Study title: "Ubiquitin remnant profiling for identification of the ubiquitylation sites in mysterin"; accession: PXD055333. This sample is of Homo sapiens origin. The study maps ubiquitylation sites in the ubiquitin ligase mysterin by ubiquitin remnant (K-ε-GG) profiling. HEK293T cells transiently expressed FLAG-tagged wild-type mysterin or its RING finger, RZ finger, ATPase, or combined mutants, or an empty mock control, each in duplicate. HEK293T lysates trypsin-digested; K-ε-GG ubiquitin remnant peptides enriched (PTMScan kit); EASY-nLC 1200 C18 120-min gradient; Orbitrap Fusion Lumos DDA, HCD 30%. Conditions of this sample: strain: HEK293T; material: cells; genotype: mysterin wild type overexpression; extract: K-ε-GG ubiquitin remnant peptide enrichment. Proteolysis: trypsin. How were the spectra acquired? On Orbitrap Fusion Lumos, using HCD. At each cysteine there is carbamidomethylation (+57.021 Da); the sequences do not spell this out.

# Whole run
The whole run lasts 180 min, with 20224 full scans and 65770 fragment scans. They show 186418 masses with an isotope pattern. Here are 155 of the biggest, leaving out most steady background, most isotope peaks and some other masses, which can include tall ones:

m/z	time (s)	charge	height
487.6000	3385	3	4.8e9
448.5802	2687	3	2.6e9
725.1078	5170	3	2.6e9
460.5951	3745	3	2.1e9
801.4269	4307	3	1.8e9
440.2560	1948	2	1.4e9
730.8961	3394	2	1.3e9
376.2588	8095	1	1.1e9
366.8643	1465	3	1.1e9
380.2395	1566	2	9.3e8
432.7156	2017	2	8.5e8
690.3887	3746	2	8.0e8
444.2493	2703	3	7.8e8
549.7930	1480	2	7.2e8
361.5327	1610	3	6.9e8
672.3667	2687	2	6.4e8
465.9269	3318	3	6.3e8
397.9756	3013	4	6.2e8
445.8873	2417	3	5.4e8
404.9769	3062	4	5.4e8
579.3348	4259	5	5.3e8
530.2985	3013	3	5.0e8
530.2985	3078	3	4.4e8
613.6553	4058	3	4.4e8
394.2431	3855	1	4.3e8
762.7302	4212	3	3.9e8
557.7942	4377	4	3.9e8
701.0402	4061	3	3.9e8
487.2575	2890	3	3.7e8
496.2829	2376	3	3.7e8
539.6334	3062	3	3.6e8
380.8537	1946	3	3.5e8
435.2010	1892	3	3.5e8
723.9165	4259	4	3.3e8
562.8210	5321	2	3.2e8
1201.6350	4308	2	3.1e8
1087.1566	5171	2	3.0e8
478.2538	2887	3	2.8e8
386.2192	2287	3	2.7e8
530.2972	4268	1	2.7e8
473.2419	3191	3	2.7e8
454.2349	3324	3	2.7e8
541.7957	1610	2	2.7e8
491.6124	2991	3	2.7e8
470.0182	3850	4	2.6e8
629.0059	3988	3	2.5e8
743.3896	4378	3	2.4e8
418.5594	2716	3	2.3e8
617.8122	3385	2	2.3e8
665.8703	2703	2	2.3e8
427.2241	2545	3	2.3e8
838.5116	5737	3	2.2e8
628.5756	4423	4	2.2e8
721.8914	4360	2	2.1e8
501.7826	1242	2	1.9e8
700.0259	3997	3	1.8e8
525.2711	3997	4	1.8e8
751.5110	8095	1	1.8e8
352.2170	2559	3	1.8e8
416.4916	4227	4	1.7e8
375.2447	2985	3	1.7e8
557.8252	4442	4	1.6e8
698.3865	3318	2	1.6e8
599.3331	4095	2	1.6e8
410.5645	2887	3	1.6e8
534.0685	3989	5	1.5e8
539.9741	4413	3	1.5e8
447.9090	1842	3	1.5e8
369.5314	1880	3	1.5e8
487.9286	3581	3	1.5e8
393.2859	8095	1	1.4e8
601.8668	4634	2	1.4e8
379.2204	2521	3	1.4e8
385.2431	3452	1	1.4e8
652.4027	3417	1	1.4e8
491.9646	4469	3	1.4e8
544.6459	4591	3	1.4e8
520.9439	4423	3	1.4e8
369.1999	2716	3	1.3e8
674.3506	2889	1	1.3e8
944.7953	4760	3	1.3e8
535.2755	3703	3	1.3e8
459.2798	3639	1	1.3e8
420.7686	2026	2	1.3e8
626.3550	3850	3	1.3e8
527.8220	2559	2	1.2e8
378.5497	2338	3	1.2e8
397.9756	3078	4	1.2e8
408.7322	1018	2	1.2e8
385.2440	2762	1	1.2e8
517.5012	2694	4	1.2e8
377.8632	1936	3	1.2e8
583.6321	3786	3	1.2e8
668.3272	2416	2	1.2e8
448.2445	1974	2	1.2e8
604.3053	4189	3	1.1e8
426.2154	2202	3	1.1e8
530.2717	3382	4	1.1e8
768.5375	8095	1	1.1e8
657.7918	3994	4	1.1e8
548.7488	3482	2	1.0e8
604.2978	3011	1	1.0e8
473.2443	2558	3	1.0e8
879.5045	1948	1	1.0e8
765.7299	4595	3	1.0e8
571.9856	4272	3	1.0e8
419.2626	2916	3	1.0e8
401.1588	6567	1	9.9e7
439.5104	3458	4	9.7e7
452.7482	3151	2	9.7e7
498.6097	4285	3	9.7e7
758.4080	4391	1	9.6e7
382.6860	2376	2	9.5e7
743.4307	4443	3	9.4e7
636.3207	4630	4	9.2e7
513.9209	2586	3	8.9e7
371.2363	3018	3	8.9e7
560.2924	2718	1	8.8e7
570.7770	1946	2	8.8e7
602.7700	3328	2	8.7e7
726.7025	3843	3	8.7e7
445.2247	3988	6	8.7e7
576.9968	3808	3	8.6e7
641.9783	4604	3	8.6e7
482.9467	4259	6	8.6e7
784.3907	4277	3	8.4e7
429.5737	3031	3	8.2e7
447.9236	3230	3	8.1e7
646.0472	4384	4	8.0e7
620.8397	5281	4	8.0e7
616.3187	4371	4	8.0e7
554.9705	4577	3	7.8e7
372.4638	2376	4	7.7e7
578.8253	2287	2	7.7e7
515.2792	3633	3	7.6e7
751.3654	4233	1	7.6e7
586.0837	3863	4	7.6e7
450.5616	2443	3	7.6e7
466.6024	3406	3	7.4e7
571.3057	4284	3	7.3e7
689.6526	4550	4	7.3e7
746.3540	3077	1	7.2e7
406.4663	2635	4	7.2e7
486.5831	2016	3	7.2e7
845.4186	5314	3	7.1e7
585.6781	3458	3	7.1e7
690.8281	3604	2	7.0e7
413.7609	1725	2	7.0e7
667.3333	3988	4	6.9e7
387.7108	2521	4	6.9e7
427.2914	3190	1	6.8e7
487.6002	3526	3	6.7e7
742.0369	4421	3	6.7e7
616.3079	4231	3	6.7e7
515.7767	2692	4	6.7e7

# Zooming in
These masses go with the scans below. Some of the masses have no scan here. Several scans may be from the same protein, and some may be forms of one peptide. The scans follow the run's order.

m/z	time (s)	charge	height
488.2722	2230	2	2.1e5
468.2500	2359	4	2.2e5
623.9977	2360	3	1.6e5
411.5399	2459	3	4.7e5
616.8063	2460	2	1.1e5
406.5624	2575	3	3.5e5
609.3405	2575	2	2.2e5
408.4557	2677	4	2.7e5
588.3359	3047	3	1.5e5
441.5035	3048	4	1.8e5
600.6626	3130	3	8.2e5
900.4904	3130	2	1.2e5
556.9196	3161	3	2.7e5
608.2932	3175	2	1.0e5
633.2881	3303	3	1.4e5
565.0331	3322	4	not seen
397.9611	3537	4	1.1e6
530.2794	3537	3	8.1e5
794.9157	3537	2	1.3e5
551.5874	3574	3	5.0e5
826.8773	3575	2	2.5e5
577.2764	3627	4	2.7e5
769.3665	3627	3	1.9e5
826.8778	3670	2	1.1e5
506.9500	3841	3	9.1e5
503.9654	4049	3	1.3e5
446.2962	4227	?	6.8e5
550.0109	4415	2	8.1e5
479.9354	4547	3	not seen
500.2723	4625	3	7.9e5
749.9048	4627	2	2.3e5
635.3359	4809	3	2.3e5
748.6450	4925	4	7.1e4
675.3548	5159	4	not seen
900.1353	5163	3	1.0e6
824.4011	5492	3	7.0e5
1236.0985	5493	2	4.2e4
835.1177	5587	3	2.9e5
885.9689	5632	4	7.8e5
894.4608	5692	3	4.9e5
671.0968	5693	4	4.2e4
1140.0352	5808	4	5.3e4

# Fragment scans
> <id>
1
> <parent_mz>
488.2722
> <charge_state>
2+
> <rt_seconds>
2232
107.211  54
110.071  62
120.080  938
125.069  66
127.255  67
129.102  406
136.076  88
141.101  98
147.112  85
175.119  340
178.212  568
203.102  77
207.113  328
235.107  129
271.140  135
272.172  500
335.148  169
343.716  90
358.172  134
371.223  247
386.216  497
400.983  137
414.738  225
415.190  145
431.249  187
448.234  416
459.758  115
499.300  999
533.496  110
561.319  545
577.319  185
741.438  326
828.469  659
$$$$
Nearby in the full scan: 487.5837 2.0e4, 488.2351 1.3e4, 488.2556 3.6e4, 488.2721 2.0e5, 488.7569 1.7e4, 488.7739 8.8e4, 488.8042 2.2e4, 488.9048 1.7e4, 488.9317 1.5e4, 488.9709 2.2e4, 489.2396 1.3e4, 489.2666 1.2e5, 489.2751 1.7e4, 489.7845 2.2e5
Assigned peaks:
y1 +R: 175.119
y2 +P: 272.172
y3 +N: 386.216
y4 +L: 499.300
y5 +K(+114.04): 741.438
y5++: 371.223
y6 +S: 828.469
y6++: 414.738
b2 +FS: 235.107
a2: 207.113
imm F: 120.080
Top candidate: FSK(+114.04)LNPR
Confidence: very high
Source protein: Serine/threonine-protein kinase RIO3 (RIOK3, O14730)

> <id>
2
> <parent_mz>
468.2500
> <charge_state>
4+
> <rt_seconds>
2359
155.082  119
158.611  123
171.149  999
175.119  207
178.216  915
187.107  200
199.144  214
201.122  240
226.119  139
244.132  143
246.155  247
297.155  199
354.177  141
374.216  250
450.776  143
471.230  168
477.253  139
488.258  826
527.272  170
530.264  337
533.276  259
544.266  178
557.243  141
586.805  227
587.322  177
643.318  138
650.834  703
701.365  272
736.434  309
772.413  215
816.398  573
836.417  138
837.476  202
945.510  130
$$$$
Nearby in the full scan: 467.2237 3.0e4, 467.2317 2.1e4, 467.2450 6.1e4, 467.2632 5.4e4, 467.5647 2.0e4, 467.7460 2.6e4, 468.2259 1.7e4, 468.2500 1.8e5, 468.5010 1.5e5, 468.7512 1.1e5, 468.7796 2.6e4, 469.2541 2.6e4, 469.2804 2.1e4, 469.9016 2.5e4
Assigned peaks:
y1 +R: 175.119
y2 +A: 246.155
y3 +Q: 374.216
y4 +N: 488.258
y5 +V: 587.322
y6 +N: 701.365
y7 +D: 816.398
y9++ +DK: 530.264
y10++ +I: 586.805
y12++ +GA: 650.834
y14++ +EK(+114.04): 836.417
b2 +VV: 199.144
y4-NH3: 471.230
a2: 171.149
Top candidate: VVEK(+114.04)GAIDKDNVNQAR
Confidence: very high
Source protein: Paraneoplastic antigen Ma1 (PNMA1, Q8ND90)

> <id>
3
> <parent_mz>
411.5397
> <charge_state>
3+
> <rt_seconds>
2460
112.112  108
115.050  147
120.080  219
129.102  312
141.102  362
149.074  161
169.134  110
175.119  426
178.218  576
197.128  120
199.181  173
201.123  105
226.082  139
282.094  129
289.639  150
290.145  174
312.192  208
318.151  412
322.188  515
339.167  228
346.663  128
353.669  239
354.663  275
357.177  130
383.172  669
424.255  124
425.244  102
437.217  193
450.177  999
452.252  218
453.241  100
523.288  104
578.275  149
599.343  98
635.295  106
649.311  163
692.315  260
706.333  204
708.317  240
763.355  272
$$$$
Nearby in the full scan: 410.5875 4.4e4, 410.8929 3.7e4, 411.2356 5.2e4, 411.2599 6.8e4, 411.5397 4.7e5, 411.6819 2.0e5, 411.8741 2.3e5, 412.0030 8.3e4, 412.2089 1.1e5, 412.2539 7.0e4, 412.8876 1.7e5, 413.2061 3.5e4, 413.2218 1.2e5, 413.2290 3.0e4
Assigned peaks:
y1 +R: 175.119
y2 +D: 290.145
y3 +C: 450.177
y4 +K(+114.04): 692.315
y4++: 346.663
y5 +A: 763.355
b3 +QDL: 357.177
b2-H2O: 226.082
b3-H2O: 339.167
b4-H2O: 452.252
b5-H2O: 523.288
Top candidate: QDLLAK(+114.04)CDR
Confidence: very high
Source protein: Vinculin (VCL, P18206)

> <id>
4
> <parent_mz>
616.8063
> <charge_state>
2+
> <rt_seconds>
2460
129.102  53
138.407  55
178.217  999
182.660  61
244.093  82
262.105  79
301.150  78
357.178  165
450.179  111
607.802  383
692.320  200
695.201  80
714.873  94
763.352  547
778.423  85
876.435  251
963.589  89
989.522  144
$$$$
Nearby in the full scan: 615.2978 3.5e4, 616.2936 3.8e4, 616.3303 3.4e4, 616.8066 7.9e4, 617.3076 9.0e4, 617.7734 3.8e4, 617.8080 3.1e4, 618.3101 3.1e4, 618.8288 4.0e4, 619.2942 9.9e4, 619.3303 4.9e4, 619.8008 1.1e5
The same neutral mass as scan 3, at another charge and at about the same time. Recurring here: that scan's b3, y3, y4 and y5.
Assigned peaks:
y3 +CDR: 450.179
y4 +K(+114.04): 692.320
y5 +A: 763.352
y6 +L: 876.435
y7 +L: 989.522
b2 +QD: 244.093
b3 +L: 357.178
parent-H2O++: 607.802
Top candidate: QDLLAK(+114.04)CDR
Confidence: very high
Source protein: Vinculin (VCL, P18206)

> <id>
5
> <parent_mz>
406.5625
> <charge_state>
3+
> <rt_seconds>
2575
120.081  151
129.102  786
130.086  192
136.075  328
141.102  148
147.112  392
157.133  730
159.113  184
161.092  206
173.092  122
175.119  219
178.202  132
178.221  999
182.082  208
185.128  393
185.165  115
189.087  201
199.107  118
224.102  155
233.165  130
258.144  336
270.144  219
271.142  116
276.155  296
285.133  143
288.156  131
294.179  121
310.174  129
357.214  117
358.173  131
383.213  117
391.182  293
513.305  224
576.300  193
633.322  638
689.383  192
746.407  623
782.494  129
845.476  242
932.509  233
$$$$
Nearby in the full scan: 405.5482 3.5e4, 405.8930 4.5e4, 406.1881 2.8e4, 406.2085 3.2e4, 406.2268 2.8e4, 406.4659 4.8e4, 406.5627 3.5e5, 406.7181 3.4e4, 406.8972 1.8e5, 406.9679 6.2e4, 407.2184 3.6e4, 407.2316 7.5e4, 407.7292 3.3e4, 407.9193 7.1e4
Assigned peaks:
y1 +K: 147.112
y2 +E: 276.155
y3 +D: 391.182
y4 +K(+114.04): 633.322
y5 +L: 746.407
y6 +V: 845.476
y7 +S: 932.509
b2 +LA: 185.128
y1-H2O: 129.102
y1-NH3: 130.086
y2-H2O: 258.144
a2: 157.133
internal TS-CO: 161.092
internal AT: 173.092
internal TS: 189.087
internal TSV-H2O: 270.144
internal TSV: 288.156
internal K(+114.04)D: 358.173
Top candidate: LATSVLK(+114.04)DEK
Confidence: very high
Source protein: RNA polymerase-associated protein CTR9 homolog (CTR9, Q6PD62)

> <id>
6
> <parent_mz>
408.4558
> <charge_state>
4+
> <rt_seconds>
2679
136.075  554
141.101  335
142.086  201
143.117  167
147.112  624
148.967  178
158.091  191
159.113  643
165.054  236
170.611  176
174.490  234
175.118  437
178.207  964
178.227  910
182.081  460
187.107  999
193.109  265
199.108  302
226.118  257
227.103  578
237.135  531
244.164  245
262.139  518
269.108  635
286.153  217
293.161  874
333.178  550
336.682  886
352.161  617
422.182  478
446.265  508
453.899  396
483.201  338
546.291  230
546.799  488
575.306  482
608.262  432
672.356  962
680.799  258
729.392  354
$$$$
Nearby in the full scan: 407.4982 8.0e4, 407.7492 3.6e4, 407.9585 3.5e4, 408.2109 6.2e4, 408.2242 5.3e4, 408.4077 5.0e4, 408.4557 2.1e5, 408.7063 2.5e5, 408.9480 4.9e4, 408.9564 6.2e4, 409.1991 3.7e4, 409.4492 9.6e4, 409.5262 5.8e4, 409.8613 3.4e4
Assigned peaks:
y1 +K: 147.112
y2 +D: 262.139
y3 +A: 333.178
y4 +L: 446.265
y5 +E: 575.306
y6 +P: 672.356
y6++: 336.682
b3 +DVH: 352.161
b4 +M: 483.201
a2: 187.107
Top candidate: DVHMPK(+114.04)HPELADK
Confidence: very high
Source protein: Small ribosomal subunit protein eS10 (RPS10, P46783) (or a close relative)

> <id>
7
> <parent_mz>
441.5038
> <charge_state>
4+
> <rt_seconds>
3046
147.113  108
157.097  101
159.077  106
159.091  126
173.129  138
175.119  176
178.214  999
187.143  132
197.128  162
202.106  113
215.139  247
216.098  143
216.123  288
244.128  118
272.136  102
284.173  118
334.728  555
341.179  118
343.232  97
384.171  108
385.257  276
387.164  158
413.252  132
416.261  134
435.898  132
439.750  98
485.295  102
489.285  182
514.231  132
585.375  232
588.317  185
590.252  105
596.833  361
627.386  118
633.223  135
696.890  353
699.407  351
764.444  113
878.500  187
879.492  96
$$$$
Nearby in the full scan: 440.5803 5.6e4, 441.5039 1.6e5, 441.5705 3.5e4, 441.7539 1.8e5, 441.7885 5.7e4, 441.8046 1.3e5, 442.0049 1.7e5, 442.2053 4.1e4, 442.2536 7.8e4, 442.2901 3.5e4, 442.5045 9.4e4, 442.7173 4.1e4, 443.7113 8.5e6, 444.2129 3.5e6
Assigned peaks:
y1 +R: 175.119
y3 +PL: 385.257
y4 +K(+114.04): 627.386
y5 +H: 764.444
y6 +N: 878.500
y6++: 439.750
y7++ +V: 489.285
y9++ +SQ: 596.833
y11++ +SI: 696.890
b2 +LT: 215.139
y9-NH3++: 588.317
b2-H2O: 197.128
a2: 187.143
internal GVS: 244.128
Top candidate: LTGVSISQVNHK(+114.04)PLR
Confidence: very high
Source protein: Flotillin-1 (FLOT1, O75955)

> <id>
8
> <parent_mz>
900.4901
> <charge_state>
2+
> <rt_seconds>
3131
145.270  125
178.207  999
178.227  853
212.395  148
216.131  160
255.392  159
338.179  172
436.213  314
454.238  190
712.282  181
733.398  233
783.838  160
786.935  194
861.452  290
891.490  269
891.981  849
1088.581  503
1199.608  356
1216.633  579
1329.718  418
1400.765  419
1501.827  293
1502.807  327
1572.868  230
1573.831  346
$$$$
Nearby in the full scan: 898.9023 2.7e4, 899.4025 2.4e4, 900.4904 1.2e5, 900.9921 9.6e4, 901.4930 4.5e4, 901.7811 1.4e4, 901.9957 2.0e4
Assigned peaks:
y5: 733.398
y6 +Q: 861.452
y8 +NL: 1088.581
y9 +Q: 1216.633
y10 +L: 1329.718
y11 +A: 1400.765
y12 +T: 1501.827
y13 +A: 1572.868
y13++: 786.935
y9-NH3: 1199.608
b5-NH3: 454.238
parent-H2O++: 891.490
parent-NH3++: 891.981
Top candidate: QVATALQNLQTK(+114.04)TNR
Confidence: very high
Source protein: Vinculin (VCL, P18206)

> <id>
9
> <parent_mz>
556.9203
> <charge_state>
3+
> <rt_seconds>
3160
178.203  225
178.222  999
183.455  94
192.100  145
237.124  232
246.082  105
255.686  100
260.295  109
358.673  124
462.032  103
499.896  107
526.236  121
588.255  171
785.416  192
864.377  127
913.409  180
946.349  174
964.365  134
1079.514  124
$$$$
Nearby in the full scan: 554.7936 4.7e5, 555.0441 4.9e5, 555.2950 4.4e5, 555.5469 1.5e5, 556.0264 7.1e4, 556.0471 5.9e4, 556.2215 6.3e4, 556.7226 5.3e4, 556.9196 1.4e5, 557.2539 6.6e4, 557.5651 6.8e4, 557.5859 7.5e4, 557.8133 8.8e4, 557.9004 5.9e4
Assigned peaks:
y6: 913.409
b4: 526.236
a2: 237.124
Top candidate: YTFNMVTM(+15.99)M(+15.99)K(+114.04)EK
Confidence: low
Source protein: Ubiquitin carboxyl-terminal hydrolase 34 (USP34, Q70CQ2), if the peptide is right

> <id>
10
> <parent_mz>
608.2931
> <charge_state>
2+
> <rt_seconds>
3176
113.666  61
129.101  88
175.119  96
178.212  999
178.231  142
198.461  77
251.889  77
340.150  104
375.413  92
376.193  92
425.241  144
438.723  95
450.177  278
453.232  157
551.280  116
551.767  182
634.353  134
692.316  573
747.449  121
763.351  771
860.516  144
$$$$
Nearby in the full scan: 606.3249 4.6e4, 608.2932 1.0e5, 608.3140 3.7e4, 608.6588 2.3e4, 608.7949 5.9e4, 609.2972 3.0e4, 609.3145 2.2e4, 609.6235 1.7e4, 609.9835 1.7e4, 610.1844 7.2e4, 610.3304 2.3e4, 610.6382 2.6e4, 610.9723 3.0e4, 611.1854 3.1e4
Relative to scan 3, this peptide measures about 17.03 Da lighter. Shared peaks include scan 3's y1, y3, y4 and y5. Shifted by that mass: scan 3's b3 to 340.150.
Assigned peaks:
y1 +R: 175.119
y3 +CD: 450.177
y4 +K(+114.04): 692.316
y5 +A: 763.351
y6++ +L: 438.723
b3 +(-17.03)-QDL: 340.150
b4 +L: 453.232
a4: 425.241
Top candidate: (-17.03)-QDLLAK(+114.04)CDR
Confidence: very high
Source protein: Vinculin (VCL, P18206)

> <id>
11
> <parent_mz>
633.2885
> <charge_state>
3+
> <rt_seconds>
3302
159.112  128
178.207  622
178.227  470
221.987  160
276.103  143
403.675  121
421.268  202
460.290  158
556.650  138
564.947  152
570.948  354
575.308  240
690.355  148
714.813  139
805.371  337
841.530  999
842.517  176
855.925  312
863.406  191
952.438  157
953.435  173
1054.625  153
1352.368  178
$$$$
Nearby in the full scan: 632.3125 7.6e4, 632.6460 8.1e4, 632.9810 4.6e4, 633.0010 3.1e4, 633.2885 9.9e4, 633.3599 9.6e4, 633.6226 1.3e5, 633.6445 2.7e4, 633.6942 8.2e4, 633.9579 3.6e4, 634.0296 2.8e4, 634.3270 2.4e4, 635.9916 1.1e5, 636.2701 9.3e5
Assigned peaks:
y4: 460.290
y7 +DDD: 805.371
y8 +F: 952.438
y13++: 863.406
y8 13C: 953.435
Top candidate: GDGKWCK(+114.04)FDDDVVSR
Confidence: low
Could also be: GDGK(+114.04)WCKFDDDVVSR (low)
Localization is not certain.
Source protein: Ubiquitin carboxyl-terminal hydrolase 7 (USP7, Q93009)

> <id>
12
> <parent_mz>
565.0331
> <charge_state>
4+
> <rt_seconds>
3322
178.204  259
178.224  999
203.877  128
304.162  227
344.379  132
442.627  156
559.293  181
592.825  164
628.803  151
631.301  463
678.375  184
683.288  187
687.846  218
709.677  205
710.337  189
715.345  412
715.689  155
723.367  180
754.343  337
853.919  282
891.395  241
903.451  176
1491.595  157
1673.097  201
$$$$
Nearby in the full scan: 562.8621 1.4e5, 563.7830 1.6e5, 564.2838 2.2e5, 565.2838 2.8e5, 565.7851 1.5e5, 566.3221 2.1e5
Assigned peaks:
y2 +ER: 304.162
y5 +YSE: 683.288
y6 +A: 754.343
y7 +H: 891.395
y9++ +K(+114.04)Q: 631.301
y10++ +L: 687.846
y11++ +A: 723.367
y13++ +FN: 853.919
y14++ +V: 903.451
y17+++ +SNH: 715.345
Top candidate: LSNHVFNALK(+114.04)QHAYSEER
Confidence: very high
Source protein: Serine/threonine-protein kinase RIO3 (RIOK3, O14730)

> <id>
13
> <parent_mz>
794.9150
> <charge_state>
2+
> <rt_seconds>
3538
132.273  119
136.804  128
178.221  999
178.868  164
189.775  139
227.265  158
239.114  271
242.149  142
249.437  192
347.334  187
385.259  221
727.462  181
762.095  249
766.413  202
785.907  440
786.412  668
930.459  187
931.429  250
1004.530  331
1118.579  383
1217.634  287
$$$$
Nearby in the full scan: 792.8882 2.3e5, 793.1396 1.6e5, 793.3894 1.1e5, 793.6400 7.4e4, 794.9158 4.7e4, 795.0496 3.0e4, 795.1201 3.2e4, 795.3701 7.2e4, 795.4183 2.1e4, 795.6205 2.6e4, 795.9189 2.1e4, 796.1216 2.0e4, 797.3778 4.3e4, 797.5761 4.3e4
Assigned peaks:
y3 +PLR: 385.259
y6 +FSF: 766.413
y8 +TH: 1004.530
y9 +N: 1118.579
y10 +V: 1217.634
parent-H2O++: 785.907
parent-NH3++: 786.412
internal TH: 239.114
Top candidate: EK(+114.04)VNTHFSFPLR
Confidence: high
Source protein: Ubiquitin carboxyl-terminal hydrolase 34 (USP34, Q70CQ2)

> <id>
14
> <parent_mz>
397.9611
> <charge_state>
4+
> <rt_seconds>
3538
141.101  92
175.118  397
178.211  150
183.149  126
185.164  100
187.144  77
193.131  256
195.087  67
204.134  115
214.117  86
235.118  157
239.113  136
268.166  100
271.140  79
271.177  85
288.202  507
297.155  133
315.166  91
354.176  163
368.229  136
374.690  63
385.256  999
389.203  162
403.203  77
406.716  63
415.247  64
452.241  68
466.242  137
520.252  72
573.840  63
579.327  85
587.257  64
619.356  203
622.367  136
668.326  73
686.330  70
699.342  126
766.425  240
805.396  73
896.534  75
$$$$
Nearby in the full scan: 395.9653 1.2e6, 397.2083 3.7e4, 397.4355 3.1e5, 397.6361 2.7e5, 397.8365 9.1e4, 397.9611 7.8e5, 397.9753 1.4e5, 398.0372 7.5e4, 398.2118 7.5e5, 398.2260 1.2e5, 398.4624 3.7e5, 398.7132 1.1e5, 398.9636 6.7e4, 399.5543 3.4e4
Assigned peaks:
y1 +R: 175.118
y2 +L: 288.202
y3 +P: 385.256
y3++: 193.131
y5 +SF: 619.356
y6 +F: 766.425
y7++ +H: 452.241
y2-NH3: 271.177
y3-NH3: 368.229
b2-H2O: 354.176
b5-H2O: 668.326
b6-H2O: 805.396
b6-H2O++: 403.203
b8-H2O++: 520.252
b11-NH3++: 699.342
internal VN: 214.117
internal TH: 239.113
internal VNT-H2O: 297.155
internal VNT: 315.166
Top candidate: EK(+114.04)VNTHFSFPLR
Confidence: very high
Source protein: Ubiquitin carboxyl-terminal hydrolase 34 (USP34, Q70CQ2)

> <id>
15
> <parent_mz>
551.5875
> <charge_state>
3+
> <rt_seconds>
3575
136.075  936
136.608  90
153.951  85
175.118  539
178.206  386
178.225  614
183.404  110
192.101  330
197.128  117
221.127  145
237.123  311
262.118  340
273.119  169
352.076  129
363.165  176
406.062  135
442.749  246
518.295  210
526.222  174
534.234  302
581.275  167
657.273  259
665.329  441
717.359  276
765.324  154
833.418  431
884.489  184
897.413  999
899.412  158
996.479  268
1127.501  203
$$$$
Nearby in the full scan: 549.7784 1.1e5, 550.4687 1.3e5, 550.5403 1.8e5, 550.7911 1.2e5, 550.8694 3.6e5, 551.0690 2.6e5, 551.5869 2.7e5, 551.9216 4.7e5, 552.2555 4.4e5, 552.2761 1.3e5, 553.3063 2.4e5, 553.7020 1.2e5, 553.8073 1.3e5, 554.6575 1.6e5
Assigned peaks:
y3 +K(+114.04)EK: 518.295
y4 +M(+15.99): 665.329
y6 +TM: 897.413
y7 +V: 996.479
b4: 526.222
b5 +M: 657.273
y6-CH4SO: 833.418
a2: 237.123
internal TFN: 363.165
imm Y: 136.075
Top candidate: YTFNMVTMM(+15.99)K(+114.04)EK
Confidence: high
Source protein: Ubiquitin carboxyl-terminal hydrolase 34 (USP34, Q70CQ2)

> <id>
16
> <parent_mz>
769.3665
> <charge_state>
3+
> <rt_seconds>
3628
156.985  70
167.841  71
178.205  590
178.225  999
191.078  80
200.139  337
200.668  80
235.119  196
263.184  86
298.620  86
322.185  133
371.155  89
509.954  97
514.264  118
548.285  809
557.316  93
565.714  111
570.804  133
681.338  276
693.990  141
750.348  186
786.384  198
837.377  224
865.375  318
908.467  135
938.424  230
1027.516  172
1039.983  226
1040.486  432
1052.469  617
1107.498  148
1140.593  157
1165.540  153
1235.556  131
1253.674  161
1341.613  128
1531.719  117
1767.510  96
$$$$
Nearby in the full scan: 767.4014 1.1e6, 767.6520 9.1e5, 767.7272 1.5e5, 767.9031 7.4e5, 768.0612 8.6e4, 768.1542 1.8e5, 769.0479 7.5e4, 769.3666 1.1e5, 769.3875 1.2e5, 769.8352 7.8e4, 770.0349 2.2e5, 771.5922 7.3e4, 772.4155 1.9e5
Assigned peaks:
y2 +FR: 322.185
y4 +PE: 548.285
y6 +SD: 750.348
y7 +D: 865.375
y8 +K(+114.04): 1107.498
y9 +Q: 1235.556
y16++: 1039.983
b8: 908.467
a2: 200.139
internal PHEAFV: 681.338
y16++ 13C: 1040.486
Top candidate: NIPHEAFVYQK(+114.04)DSDPEFR
Confidence: high
Source protein: 4'-phosphopantetheine phosphatase (PANK4, Q9NVE7)

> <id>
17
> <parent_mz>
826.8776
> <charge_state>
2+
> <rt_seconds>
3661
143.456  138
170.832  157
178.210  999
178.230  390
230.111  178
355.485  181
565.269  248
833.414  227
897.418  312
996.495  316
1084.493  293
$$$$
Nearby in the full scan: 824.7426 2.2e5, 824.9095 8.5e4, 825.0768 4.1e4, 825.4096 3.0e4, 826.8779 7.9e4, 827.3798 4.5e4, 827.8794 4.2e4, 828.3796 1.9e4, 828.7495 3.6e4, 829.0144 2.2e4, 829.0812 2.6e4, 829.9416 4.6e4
Assigned peaks:
y6: 897.418
y7 +V: 996.495
y6-CH4SO: 833.414
Top candidate: YTFNMVTMM(+15.99)K(+114.04)EK
Confidence: very low
Could also be: YTFNMVTM(+15.99)MK(+114.04)EK (very low)
Localization is not certain.
Source protein: Ubiquitin carboxyl-terminal hydrolase 34 (USP34, Q70CQ2), if the peptide is right

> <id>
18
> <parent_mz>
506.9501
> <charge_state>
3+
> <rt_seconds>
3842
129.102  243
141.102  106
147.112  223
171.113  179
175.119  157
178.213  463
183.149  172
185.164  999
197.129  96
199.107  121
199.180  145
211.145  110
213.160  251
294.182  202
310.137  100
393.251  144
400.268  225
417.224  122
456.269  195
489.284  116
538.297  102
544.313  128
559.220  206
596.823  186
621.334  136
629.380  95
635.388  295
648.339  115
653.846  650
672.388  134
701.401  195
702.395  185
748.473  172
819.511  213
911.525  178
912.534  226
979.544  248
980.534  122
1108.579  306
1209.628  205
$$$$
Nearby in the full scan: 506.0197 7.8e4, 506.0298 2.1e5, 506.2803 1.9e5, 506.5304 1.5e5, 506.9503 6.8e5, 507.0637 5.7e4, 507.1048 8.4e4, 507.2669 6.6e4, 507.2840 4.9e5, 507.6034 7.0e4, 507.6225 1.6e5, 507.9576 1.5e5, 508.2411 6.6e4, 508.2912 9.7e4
Assigned peaks:
y1 +K: 147.112
y2 +F: 294.182
y3 +V: 393.251
y3++: 197.129
y4 +K(+114.04): 635.388
y5 +I: 748.473
y6 +A: 819.511
y7 +C: 979.544
y8 +E: 1108.579
y9 +T: 1209.628
y10++ +P: 653.846
b2 +VI: 213.160
y1-H2O: 129.102
a2: 185.164
internal PT-CO: 171.113
internal IP-CO: 183.149
internal PT: 199.107
internal IP: 211.145
internal K(+114.04)VF: 489.284
internal PTECA: 559.220
Top candidate: VIPTECAIK(+114.04)VFK
Confidence: very high
Source protein: Serine/threonine-protein kinase RIO3 (RIOK3, O14730)

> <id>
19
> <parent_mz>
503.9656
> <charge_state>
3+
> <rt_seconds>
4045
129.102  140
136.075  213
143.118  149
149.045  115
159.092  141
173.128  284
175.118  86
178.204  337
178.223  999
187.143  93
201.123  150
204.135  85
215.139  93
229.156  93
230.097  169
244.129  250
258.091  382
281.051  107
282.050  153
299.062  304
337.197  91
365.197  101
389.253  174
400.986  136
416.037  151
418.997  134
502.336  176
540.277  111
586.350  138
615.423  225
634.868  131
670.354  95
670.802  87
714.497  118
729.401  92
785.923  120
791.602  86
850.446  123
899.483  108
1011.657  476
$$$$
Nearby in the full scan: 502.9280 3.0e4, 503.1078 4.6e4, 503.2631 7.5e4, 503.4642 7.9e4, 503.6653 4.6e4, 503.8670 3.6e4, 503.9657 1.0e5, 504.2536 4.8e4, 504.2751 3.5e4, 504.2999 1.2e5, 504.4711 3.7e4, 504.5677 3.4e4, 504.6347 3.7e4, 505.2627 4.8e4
Assigned peaks:
y2 +K(+114.04)K: 389.253
y3 +L: 502.336
y4 +L: 615.423
y5 +V: 714.497
y8 +PTV: 1011.657
y9++ +C: 586.350
y10++ +P: 634.868
y1-H2O: 129.102
Top candidate: AGIPCPTVVLLK(+114.04)K
Confidence: high
Could also be: AGIPCPTVVLLKK(+114.04) (very low)
Localization is not certain.
Source protein: Serine/threonine-protein kinase RIO3 (RIOK3, O14730)

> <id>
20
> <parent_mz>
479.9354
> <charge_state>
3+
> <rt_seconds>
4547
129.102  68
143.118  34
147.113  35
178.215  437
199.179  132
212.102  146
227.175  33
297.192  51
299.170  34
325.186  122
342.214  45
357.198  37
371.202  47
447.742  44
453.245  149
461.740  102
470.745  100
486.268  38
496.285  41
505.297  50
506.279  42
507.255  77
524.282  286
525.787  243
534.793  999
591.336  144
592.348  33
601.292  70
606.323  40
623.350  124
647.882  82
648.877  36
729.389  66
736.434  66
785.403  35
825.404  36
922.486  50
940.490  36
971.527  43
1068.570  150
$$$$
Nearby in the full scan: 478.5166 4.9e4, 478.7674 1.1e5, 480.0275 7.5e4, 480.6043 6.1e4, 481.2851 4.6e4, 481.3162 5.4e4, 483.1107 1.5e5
Assigned peaks: no ion series assigned
Top candidate: not identified

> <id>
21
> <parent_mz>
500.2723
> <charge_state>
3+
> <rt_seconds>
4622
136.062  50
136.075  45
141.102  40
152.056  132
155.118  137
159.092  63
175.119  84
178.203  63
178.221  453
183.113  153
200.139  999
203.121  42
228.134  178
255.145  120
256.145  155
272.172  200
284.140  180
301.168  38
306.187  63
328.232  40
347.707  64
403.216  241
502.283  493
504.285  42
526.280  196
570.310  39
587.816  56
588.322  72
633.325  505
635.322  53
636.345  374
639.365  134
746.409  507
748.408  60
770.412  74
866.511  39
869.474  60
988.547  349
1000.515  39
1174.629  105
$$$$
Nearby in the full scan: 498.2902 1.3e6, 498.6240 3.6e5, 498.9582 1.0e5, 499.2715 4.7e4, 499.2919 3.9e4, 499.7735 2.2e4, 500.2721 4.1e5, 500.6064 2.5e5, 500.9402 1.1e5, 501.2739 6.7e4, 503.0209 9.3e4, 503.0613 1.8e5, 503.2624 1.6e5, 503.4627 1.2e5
Assigned peaks:
y1 +R: 175.119
y2 +P: 272.172
y3 +M: 403.216
y4 +V: 502.283
y5 +M: 633.325
y6 +I: 746.409
y7 +K(+114.04): 988.547
y8 +W: 1174.629
y8++: 587.816
y9++ +P: 636.345
b2 +NL: 228.134
y2-NH3: 255.145
a2: 200.139
internal PW-CO: 256.145
internal PW: 284.140
internal PWK(+114.04): 526.280
internal LPWK(+114.04): 639.365
internal PWK(+114.04)IMV: 869.474
imm W: 159.092
y8++ 13C: 588.322
Top candidate: NLPWK(+114.04)IMVMPR
Confidence: very high
Source protein: Ubiquitin carboxyl-terminal hydrolase 7 (USP7, Q93009)

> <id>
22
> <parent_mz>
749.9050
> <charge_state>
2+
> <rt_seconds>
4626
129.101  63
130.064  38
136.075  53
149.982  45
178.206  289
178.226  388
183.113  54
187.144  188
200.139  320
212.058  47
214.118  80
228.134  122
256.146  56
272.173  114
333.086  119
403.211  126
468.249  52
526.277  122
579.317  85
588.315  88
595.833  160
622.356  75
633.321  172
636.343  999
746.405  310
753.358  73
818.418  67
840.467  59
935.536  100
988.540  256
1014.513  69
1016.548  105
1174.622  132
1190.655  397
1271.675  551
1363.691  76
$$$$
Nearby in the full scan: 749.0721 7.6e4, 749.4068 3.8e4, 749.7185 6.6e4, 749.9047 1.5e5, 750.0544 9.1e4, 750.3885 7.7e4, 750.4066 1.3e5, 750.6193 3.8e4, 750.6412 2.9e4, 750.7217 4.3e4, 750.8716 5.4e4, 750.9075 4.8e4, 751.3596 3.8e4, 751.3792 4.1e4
The same neutral mass as scan 21, at another charge and at about the same time. The peaks in common include that scan's b2, y2, y3, y5, y6, y7, y8 and y9++.
Assigned peaks:
y2 +PR: 272.173
y3 +M: 403.211
y5 +MV: 633.321
y6 +I: 746.405
y7 +K(+114.04): 988.540
y8 +W: 1174.622
y9 +P: 1271.675
y9++: 636.343
b2 +NL: 228.134
a2: 200.139
internal PWK(+114.04): 526.277
Top candidate: NLPWK(+114.04)IMVMPR
Confidence: very high
Source protein: Ubiquitin carboxyl-terminal hydrolase 7 (USP7, Q93009)

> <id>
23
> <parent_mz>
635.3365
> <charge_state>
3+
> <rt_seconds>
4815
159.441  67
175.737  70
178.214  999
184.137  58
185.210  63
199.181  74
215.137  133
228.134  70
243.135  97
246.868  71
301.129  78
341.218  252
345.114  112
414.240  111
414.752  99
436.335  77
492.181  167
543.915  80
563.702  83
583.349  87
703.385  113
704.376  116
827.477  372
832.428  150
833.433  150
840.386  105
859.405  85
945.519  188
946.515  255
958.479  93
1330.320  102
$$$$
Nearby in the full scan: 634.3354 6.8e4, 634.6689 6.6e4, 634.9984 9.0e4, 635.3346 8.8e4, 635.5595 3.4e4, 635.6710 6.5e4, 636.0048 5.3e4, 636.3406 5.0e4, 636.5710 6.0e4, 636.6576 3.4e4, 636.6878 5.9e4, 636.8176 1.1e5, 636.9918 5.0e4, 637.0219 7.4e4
Assigned peaks:
y3 +PPK: 341.218
y4 +K(+114.04): 583.349
y6 +PF: 827.477
y6++: 414.240
b2 +IE: 243.135
a2: 215.137
Top candidate: IEINFPAEYPFK(+114.04)PPK
Confidence: high
Source protein: Ubiquitin-conjugating enzyme E2 L3 (UBE2L3, P68036)

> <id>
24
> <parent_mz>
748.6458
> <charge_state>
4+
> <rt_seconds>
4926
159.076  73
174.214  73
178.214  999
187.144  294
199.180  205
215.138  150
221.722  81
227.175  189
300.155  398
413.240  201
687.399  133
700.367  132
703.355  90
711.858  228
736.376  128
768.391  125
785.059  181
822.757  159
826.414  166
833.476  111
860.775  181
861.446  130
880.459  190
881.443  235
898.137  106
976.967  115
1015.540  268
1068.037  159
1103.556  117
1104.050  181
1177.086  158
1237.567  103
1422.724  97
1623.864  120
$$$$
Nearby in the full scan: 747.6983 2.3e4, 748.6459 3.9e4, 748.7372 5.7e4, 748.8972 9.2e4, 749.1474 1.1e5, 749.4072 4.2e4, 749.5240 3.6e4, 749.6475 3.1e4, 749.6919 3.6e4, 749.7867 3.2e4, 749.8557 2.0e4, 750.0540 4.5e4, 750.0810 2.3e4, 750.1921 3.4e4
Assigned peaks:
y7: 880.459
y12: 1422.724
y12++: 711.858
y13++ +L: 768.391
y17++: 1068.037
y18++ +A: 1103.556
y19++ +F: 1177.086
y19+++: 785.059
y20+++ +I: 822.757
y22+++ +IL: 898.137
b3 +DAI: 300.155
b4 +I: 413.240
y12-NH3++: 703.355
y15-NH3++: 881.443
a2: 159.076
internal II-CO: 199.180
internal II: 227.175
y18++ 13C: 1104.050
Top candidate: DAIILIFANK(+114.04)QDLPDAMKPHEIQEK
Confidence: high
Source protein: ADP-ribosylation factor 6 (ARF6, P62330)

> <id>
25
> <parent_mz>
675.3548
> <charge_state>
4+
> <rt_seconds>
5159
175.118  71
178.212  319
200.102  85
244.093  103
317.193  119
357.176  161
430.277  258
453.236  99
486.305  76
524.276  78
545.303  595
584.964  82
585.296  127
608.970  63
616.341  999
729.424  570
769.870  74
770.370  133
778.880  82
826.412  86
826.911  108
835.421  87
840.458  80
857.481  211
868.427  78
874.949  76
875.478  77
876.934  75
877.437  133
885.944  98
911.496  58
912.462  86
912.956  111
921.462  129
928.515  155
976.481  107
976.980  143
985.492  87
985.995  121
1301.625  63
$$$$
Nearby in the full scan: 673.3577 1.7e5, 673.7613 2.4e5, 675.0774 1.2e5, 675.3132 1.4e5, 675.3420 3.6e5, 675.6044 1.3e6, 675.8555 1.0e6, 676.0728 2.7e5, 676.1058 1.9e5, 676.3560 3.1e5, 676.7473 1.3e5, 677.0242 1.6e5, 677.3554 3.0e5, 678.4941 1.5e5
Assigned peaks:
y1 +R: 175.118
y3 +AA: 317.193
y4 +L: 430.277
y5 +D: 545.303
y6 +A: 616.341
y7 +L: 729.424
y8 +Q: 857.481
y9 +A: 928.515
b2 +QD: 244.093
b3 +L: 357.176
b12++: 778.880
b13++ +L: 835.421
b14++ +T: 885.944
b15++ +A: 921.462
b16++ +Q: 985.492
y8-NH3: 840.458
y9-NH3: 911.496
b4-NH3: 453.236
b5-NH3: 524.276
b12-H2O++: 769.870
b12-NH3++: 770.370
b13-H2O++: 826.412
b13-NH3++: 826.911
b14-H2O++: 876.934
b14-NH3++: 877.437
b15-H2O++: 912.462
b15-NH3++: 912.956
b16-H2O++: 976.481
b16-NH3++: 976.980
internal AQ: 200.102
b16++ 13C: 985.995
Top candidate: QDLLAK(+114.04)CDRVDQLTAQLADLAAR
Confidence: very high
Source protein: Vinculin (VCL, P18206)

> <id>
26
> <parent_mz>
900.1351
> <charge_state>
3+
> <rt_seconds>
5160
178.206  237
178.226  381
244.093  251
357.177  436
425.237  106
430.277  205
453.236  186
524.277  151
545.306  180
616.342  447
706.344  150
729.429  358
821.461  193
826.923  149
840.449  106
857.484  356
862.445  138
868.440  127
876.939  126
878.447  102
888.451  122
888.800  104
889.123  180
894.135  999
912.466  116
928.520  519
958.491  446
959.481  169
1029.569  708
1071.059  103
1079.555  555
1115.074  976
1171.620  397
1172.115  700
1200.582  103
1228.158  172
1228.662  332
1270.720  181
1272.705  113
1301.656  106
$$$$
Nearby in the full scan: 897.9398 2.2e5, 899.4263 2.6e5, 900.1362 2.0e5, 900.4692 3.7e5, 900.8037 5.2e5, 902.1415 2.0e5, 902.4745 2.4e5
The same neutral mass as scan 25, in a different charge state and at about the same time. Recurring here: that scan's b2, b3, y4, y5, y6, y7, y8 and y9.
Assigned peaks:
y4: 430.277
y5 +D: 545.306
y6 +A: 616.342
y7 +L: 729.429
y8 +Q: 857.484
y9 +A: 928.520
y10 +T: 1029.569
y12 +QL: 1270.720
y17++: 958.491
y18++ +K(+114.04): 1079.555
y19++ +A: 1115.074
y20++ +L: 1171.620
y21++ +L: 1228.158
b2 +QD: 244.093
b3 +L: 357.177
b4-NH3: 453.236
b5-NH3: 524.277
b14-H2O++: 876.939
b15-H2O++: 912.466
parent-H2O+++: 894.135
y20++ 13C: 1172.115
y21++ 13C: 1228.662
Top candidate: QDLLAK(+114.04)CDRVDQLTAQLADLAAR
Confidence: very high
Source protein: Vinculin (VCL, P18206)

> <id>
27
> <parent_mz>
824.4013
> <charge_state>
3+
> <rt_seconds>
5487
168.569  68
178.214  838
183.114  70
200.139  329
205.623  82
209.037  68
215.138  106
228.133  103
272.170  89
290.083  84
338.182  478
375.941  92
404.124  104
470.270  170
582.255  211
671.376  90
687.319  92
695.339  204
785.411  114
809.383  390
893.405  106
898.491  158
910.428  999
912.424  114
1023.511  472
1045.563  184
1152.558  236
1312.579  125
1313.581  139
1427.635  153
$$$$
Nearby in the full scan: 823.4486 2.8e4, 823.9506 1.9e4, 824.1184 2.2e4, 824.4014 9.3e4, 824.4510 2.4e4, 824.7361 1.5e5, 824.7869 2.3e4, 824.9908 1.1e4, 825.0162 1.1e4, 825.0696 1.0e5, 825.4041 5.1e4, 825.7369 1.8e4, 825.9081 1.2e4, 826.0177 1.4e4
Assigned peaks:
y2 +YR: 338.182
y4 +ED: 582.255
y5 +L: 695.339
y6 +N: 809.383
y7 +T: 910.428
y8 +I: 1023.511
y9 +E: 1152.558
y10 +C: 1312.579
b2 +NL: 228.133
b3 +K(+114.04): 470.270
b6 +SLD: 785.411
b7 +L: 898.491
b8 +F: 1045.563
y7-NH3: 893.405
a2: 200.139
internal IT: 215.138
internal CE: 290.083
internal NCE: 404.124
y10 13C: 1313.581
Top candidate: NLK(+114.04)SLDLFNCEITNLEDYR
Confidence: very high
Source protein: Acidic leucine-rich nuclear phosphoprotein 32 family member E (ANP32E, Q9BTT0)

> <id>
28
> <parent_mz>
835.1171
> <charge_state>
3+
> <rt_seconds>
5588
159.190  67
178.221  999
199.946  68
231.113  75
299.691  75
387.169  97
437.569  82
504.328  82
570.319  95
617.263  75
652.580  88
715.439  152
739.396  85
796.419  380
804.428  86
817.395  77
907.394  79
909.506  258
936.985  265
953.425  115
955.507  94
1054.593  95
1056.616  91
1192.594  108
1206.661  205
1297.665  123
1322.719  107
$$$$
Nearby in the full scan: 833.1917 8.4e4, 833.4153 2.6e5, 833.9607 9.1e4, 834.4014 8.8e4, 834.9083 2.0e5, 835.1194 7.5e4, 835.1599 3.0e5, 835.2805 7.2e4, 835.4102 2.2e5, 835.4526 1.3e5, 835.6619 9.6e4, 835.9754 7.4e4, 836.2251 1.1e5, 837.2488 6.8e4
Assigned peaks:
y7: 739.396
y8 +G: 796.419
y9 +L: 909.506
y12 +PSL: 1206.661
b8: 955.507
b9 +V: 1054.593
b11 +QD: 1297.665
internal K(+114.04)DLV: 570.319
Top candidate: SGINLK(+114.04)DLVQDPSLLGGTISAYK
Confidence: high
Source protein: Gephyrin (GPHN, Q9NQX3)

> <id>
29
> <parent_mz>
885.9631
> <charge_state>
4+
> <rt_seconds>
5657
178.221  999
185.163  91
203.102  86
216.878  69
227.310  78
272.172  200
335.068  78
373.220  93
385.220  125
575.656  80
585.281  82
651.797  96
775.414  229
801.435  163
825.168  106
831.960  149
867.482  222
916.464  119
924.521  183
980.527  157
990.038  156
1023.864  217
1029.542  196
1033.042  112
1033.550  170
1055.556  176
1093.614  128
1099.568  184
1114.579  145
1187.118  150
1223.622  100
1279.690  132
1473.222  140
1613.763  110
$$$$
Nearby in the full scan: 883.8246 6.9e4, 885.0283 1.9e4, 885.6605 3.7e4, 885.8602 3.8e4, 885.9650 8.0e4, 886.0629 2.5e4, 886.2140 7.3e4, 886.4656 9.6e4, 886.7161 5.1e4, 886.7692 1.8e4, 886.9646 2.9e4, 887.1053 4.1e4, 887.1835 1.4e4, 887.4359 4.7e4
Assigned peaks:
y3 +PTR: 373.220
y8: 980.527
y9 +L: 1093.614
y10 +W: 1279.690
y13++ +GNV: 775.414
y14++ +L: 831.960
y15++ +A: 867.482
y18++ +SML: 1033.042
y19++ +Y: 1114.579
y18++ 13C: 1033.550
Top candidate: ILK(+114.04)QPSTQSDTYSMLALGNVWLQTLHQPTR
Confidence: high
Source protein: RNA polymerase-associated protein CTR9 homolog (CTR9, Q6PD62)

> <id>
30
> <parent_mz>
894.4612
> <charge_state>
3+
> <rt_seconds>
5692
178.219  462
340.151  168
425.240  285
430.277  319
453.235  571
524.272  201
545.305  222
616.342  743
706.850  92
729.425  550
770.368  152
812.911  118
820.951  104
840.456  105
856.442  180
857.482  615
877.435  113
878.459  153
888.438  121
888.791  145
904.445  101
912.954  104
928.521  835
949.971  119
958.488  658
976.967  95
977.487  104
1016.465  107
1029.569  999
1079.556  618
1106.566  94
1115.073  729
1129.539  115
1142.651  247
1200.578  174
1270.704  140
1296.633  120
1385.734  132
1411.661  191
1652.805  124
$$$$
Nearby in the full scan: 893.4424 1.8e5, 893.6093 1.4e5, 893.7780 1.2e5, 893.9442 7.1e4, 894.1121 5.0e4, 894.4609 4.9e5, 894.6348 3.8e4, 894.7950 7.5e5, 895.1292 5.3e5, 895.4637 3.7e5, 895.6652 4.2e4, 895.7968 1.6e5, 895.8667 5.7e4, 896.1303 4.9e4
Against scan 26, this peptide measures about 17.02 Da lighter. Recurring here: that scan's y7, y8, y9, y10, y12, y17++, y18++ and y19++. Moved by the same mass: that scan's b3 to 340.151.
Assigned peaks:
y4: 430.277
y5 +D: 545.305
y6 +A: 616.342
y7 +L: 729.425
y8 +Q: 857.482
y9 +A: 928.521
y10 +T: 1029.569
y11 +L: 1142.651
y12 +Q: 1270.704
y13 +D: 1385.734
y15++ +RV: 820.951
y17++ +CD: 958.488
y18++ +K(+114.04): 1079.556
y19++ +A: 1115.073
b3 +(-17.03)-QDL: 340.151
b4 +L: 453.235
b5 +A: 524.272
b10: 1296.633
b11 +D: 1411.661
b12++ +Q: 770.368
b13 +L: 1652.805
b14++ +T: 877.435
b15++ +A: 912.954
b16++ +Q: 976.967
y8-NH3: 840.456
y17-NH3++: 949.971
y19-NH3++: 1106.566
b15-NH3++: 904.445
a4: 425.240
parent-NH3+++: 888.791
Top candidate: (-17.03)-QDLLAK(+114.04)CDRVDQLTAQLADLAAR
Confidence: very high
Source protein: Vinculin (VCL, P18206)

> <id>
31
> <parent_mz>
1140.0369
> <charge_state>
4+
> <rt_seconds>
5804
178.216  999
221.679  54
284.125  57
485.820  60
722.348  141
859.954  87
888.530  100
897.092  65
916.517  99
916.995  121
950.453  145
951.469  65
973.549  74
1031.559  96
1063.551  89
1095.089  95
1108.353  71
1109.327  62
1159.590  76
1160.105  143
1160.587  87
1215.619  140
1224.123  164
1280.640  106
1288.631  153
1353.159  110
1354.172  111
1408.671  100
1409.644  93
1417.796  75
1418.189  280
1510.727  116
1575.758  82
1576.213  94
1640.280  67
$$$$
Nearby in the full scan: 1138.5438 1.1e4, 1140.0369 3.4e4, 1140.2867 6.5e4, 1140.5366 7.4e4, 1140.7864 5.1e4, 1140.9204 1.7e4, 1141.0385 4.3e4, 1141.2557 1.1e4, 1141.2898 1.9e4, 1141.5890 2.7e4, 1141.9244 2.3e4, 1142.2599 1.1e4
Assigned peaks:
y14++: 859.954
y15++ +L: 916.517
y18++ +EDI: 1095.089
y19++ +E: 1159.590
y20++ +E: 1224.123
y21++ +E: 1288.631
y22++ +E: 1353.159
y25++ +GEE: 1510.727
b3 +GPE: 284.125
b7: 722.348
b9 +EV: 950.453
b10 +L: 1063.551
b13 +SEE: 1408.671
y20-NH3++: 1215.619
Top candidate: GPENPQVEVLSEEEGEEEEEEEDILSLAEEK(+114.04)YRPAALEK
Confidence: high
Source protein: Ubiquitin carboxyl-terminal hydrolase 34 (USP34, Q70CQ2)

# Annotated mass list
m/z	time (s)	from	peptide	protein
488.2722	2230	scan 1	FSK(+114.04)LNPR	RIOK3
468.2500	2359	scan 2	VVEK(+114.04)GAIDKDNVNQAR	PNMA1
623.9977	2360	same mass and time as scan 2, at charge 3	VVEK(+114.04)GAIDKDNVNQAR	PNMA1
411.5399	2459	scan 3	QDLLAK(+114.04)CDR	VCL
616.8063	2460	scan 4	QDLLAK(+114.04)CDR	VCL
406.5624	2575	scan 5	LATSVLK(+114.04)DEK	CTR9
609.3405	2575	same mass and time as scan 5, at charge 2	LATSVLK(+114.04)DEK	CTR9
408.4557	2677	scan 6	DVHMPK(+114.04)HPELADK	RPS10 (or a close relative)
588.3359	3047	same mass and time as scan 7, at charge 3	LTGVSISQVNHK(+114.04)PLR	FLOT1
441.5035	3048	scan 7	LTGVSISQVNHK(+114.04)PLR	FLOT1
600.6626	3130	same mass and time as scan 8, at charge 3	QVATALQNLQTK(+114.04)TNR	VCL
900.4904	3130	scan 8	QVATALQNLQTK(+114.04)TNR	VCL
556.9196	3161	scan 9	YTFNMVTM(+15.99)M(+15.99)K(+114.04)EK (uncertain)	USP34, if the peptide is right
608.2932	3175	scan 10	(-17.03)-QDLLAK(+114.04)CDR	VCL
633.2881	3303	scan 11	GDGKWCK(+114.04)FDDDVVSR (site uncertain)	USP7
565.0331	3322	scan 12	LSNHVFNALK(+114.04)QHAYSEER	RIOK3
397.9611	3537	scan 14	EK(+114.04)VNTHFSFPLR	USP34
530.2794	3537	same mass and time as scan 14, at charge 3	EK(+114.04)VNTHFSFPLR	USP34
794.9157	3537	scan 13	EK(+114.04)VNTHFSFPLR	USP34
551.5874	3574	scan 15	YTFNMVTMM(+15.99)K(+114.04)EK	USP34
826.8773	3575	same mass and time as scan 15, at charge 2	YTFNMVTMM(+15.99)K(+114.04)EK	USP34
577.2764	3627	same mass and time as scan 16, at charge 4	NIPHEAFVYQK(+114.04)DSDPEFR	PANK4
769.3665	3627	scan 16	NIPHEAFVYQK(+114.04)DSDPEFR	PANK4
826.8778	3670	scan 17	YTFNMVTMM(+15.99)K(+114.04)EK (only a guess)	USP34, if the peptide is right
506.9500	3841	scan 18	VIPTECAIK(+114.04)VFK	RIOK3
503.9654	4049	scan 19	AGIPCPTVVLLK(+114.04)K (site uncertain)	RIOK3
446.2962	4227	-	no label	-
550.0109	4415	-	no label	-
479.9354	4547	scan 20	no label	-
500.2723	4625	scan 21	NLPWK(+114.04)IMVMPR	USP7
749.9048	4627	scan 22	NLPWK(+114.04)IMVMPR	USP7
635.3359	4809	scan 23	IEINFPAEYPFK(+114.04)PPK	UBE2L3
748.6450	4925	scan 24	DAIILIFANK(+114.04)QDLPDAMKPHEIQEK	ARF6
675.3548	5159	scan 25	QDLLAK(+114.04)CDRVDQLTAQLADLAAR	VCL
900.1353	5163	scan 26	QDLLAK(+114.04)CDRVDQLTAQLADLAAR	VCL
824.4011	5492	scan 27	NLK(+114.04)SLDLFNCEITNLEDYR	ANP32E
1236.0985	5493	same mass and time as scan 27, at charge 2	NLK(+114.04)SLDLFNCEITNLEDYR	ANP32E
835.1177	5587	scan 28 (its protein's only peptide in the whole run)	SGINLK(+114.04)DLVQDPSLLGGTISAYK	GPHN (rests on one peptide)
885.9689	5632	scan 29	ILK(+114.04)QPSTQSDTYSMLALGNVWLQTLHQPTR	CTR9
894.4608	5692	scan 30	(-17.03)-QDLLAK(+114.04)CDRVDQLTAQLADLAAR	VCL
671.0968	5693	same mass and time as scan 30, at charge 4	(-17.03)-QDLLAK(+114.04)CDRVDQLTAQLADLAAR	VCL
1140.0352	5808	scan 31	GPENPQVEVLSEEEGEEEEEEEDILSLAEEK(+114.04)YRPAALEK	USP34

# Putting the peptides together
- Scans 1, 12, 18 and 19: 4 peptides of Serine/threonine-protein kinase RIO3 (RIOK3, O14730). These scans cover residues 198-215, 282-293, 316-322 and 342-354 of its 519 residues.
- Scans 3, 4, 8, 10, 25, 26 and 30: 3 peptides of Vinculin (VCL, P18206). These scans cover residues 465-479 and 539-561 of its 1134 residues.
- Scans 5 and 29: 2 peptides of RNA polymerase-associated protein CTR9 homolog (CTR9, Q6PD62). These scans cover residues 591-620 and 764-773 of its 1173 residues.
- Scans 11, 21 and 22: 2 peptides of Ubiquitin carboxyl-terminal hydrolase 7 (USP7, Q93009). These scans cover residues 94-104 and 473-487 of its 1102 residues.
- Scans 13, 14, 15 and 31: 3 peptides of Ubiquitin carboxyl-terminal hydrolase 34 (USP34, Q70CQ2). These scans cover residues 2091-2112 and 2478-2516 of its 3546 residues. Scans 9 and 17 may belong here too.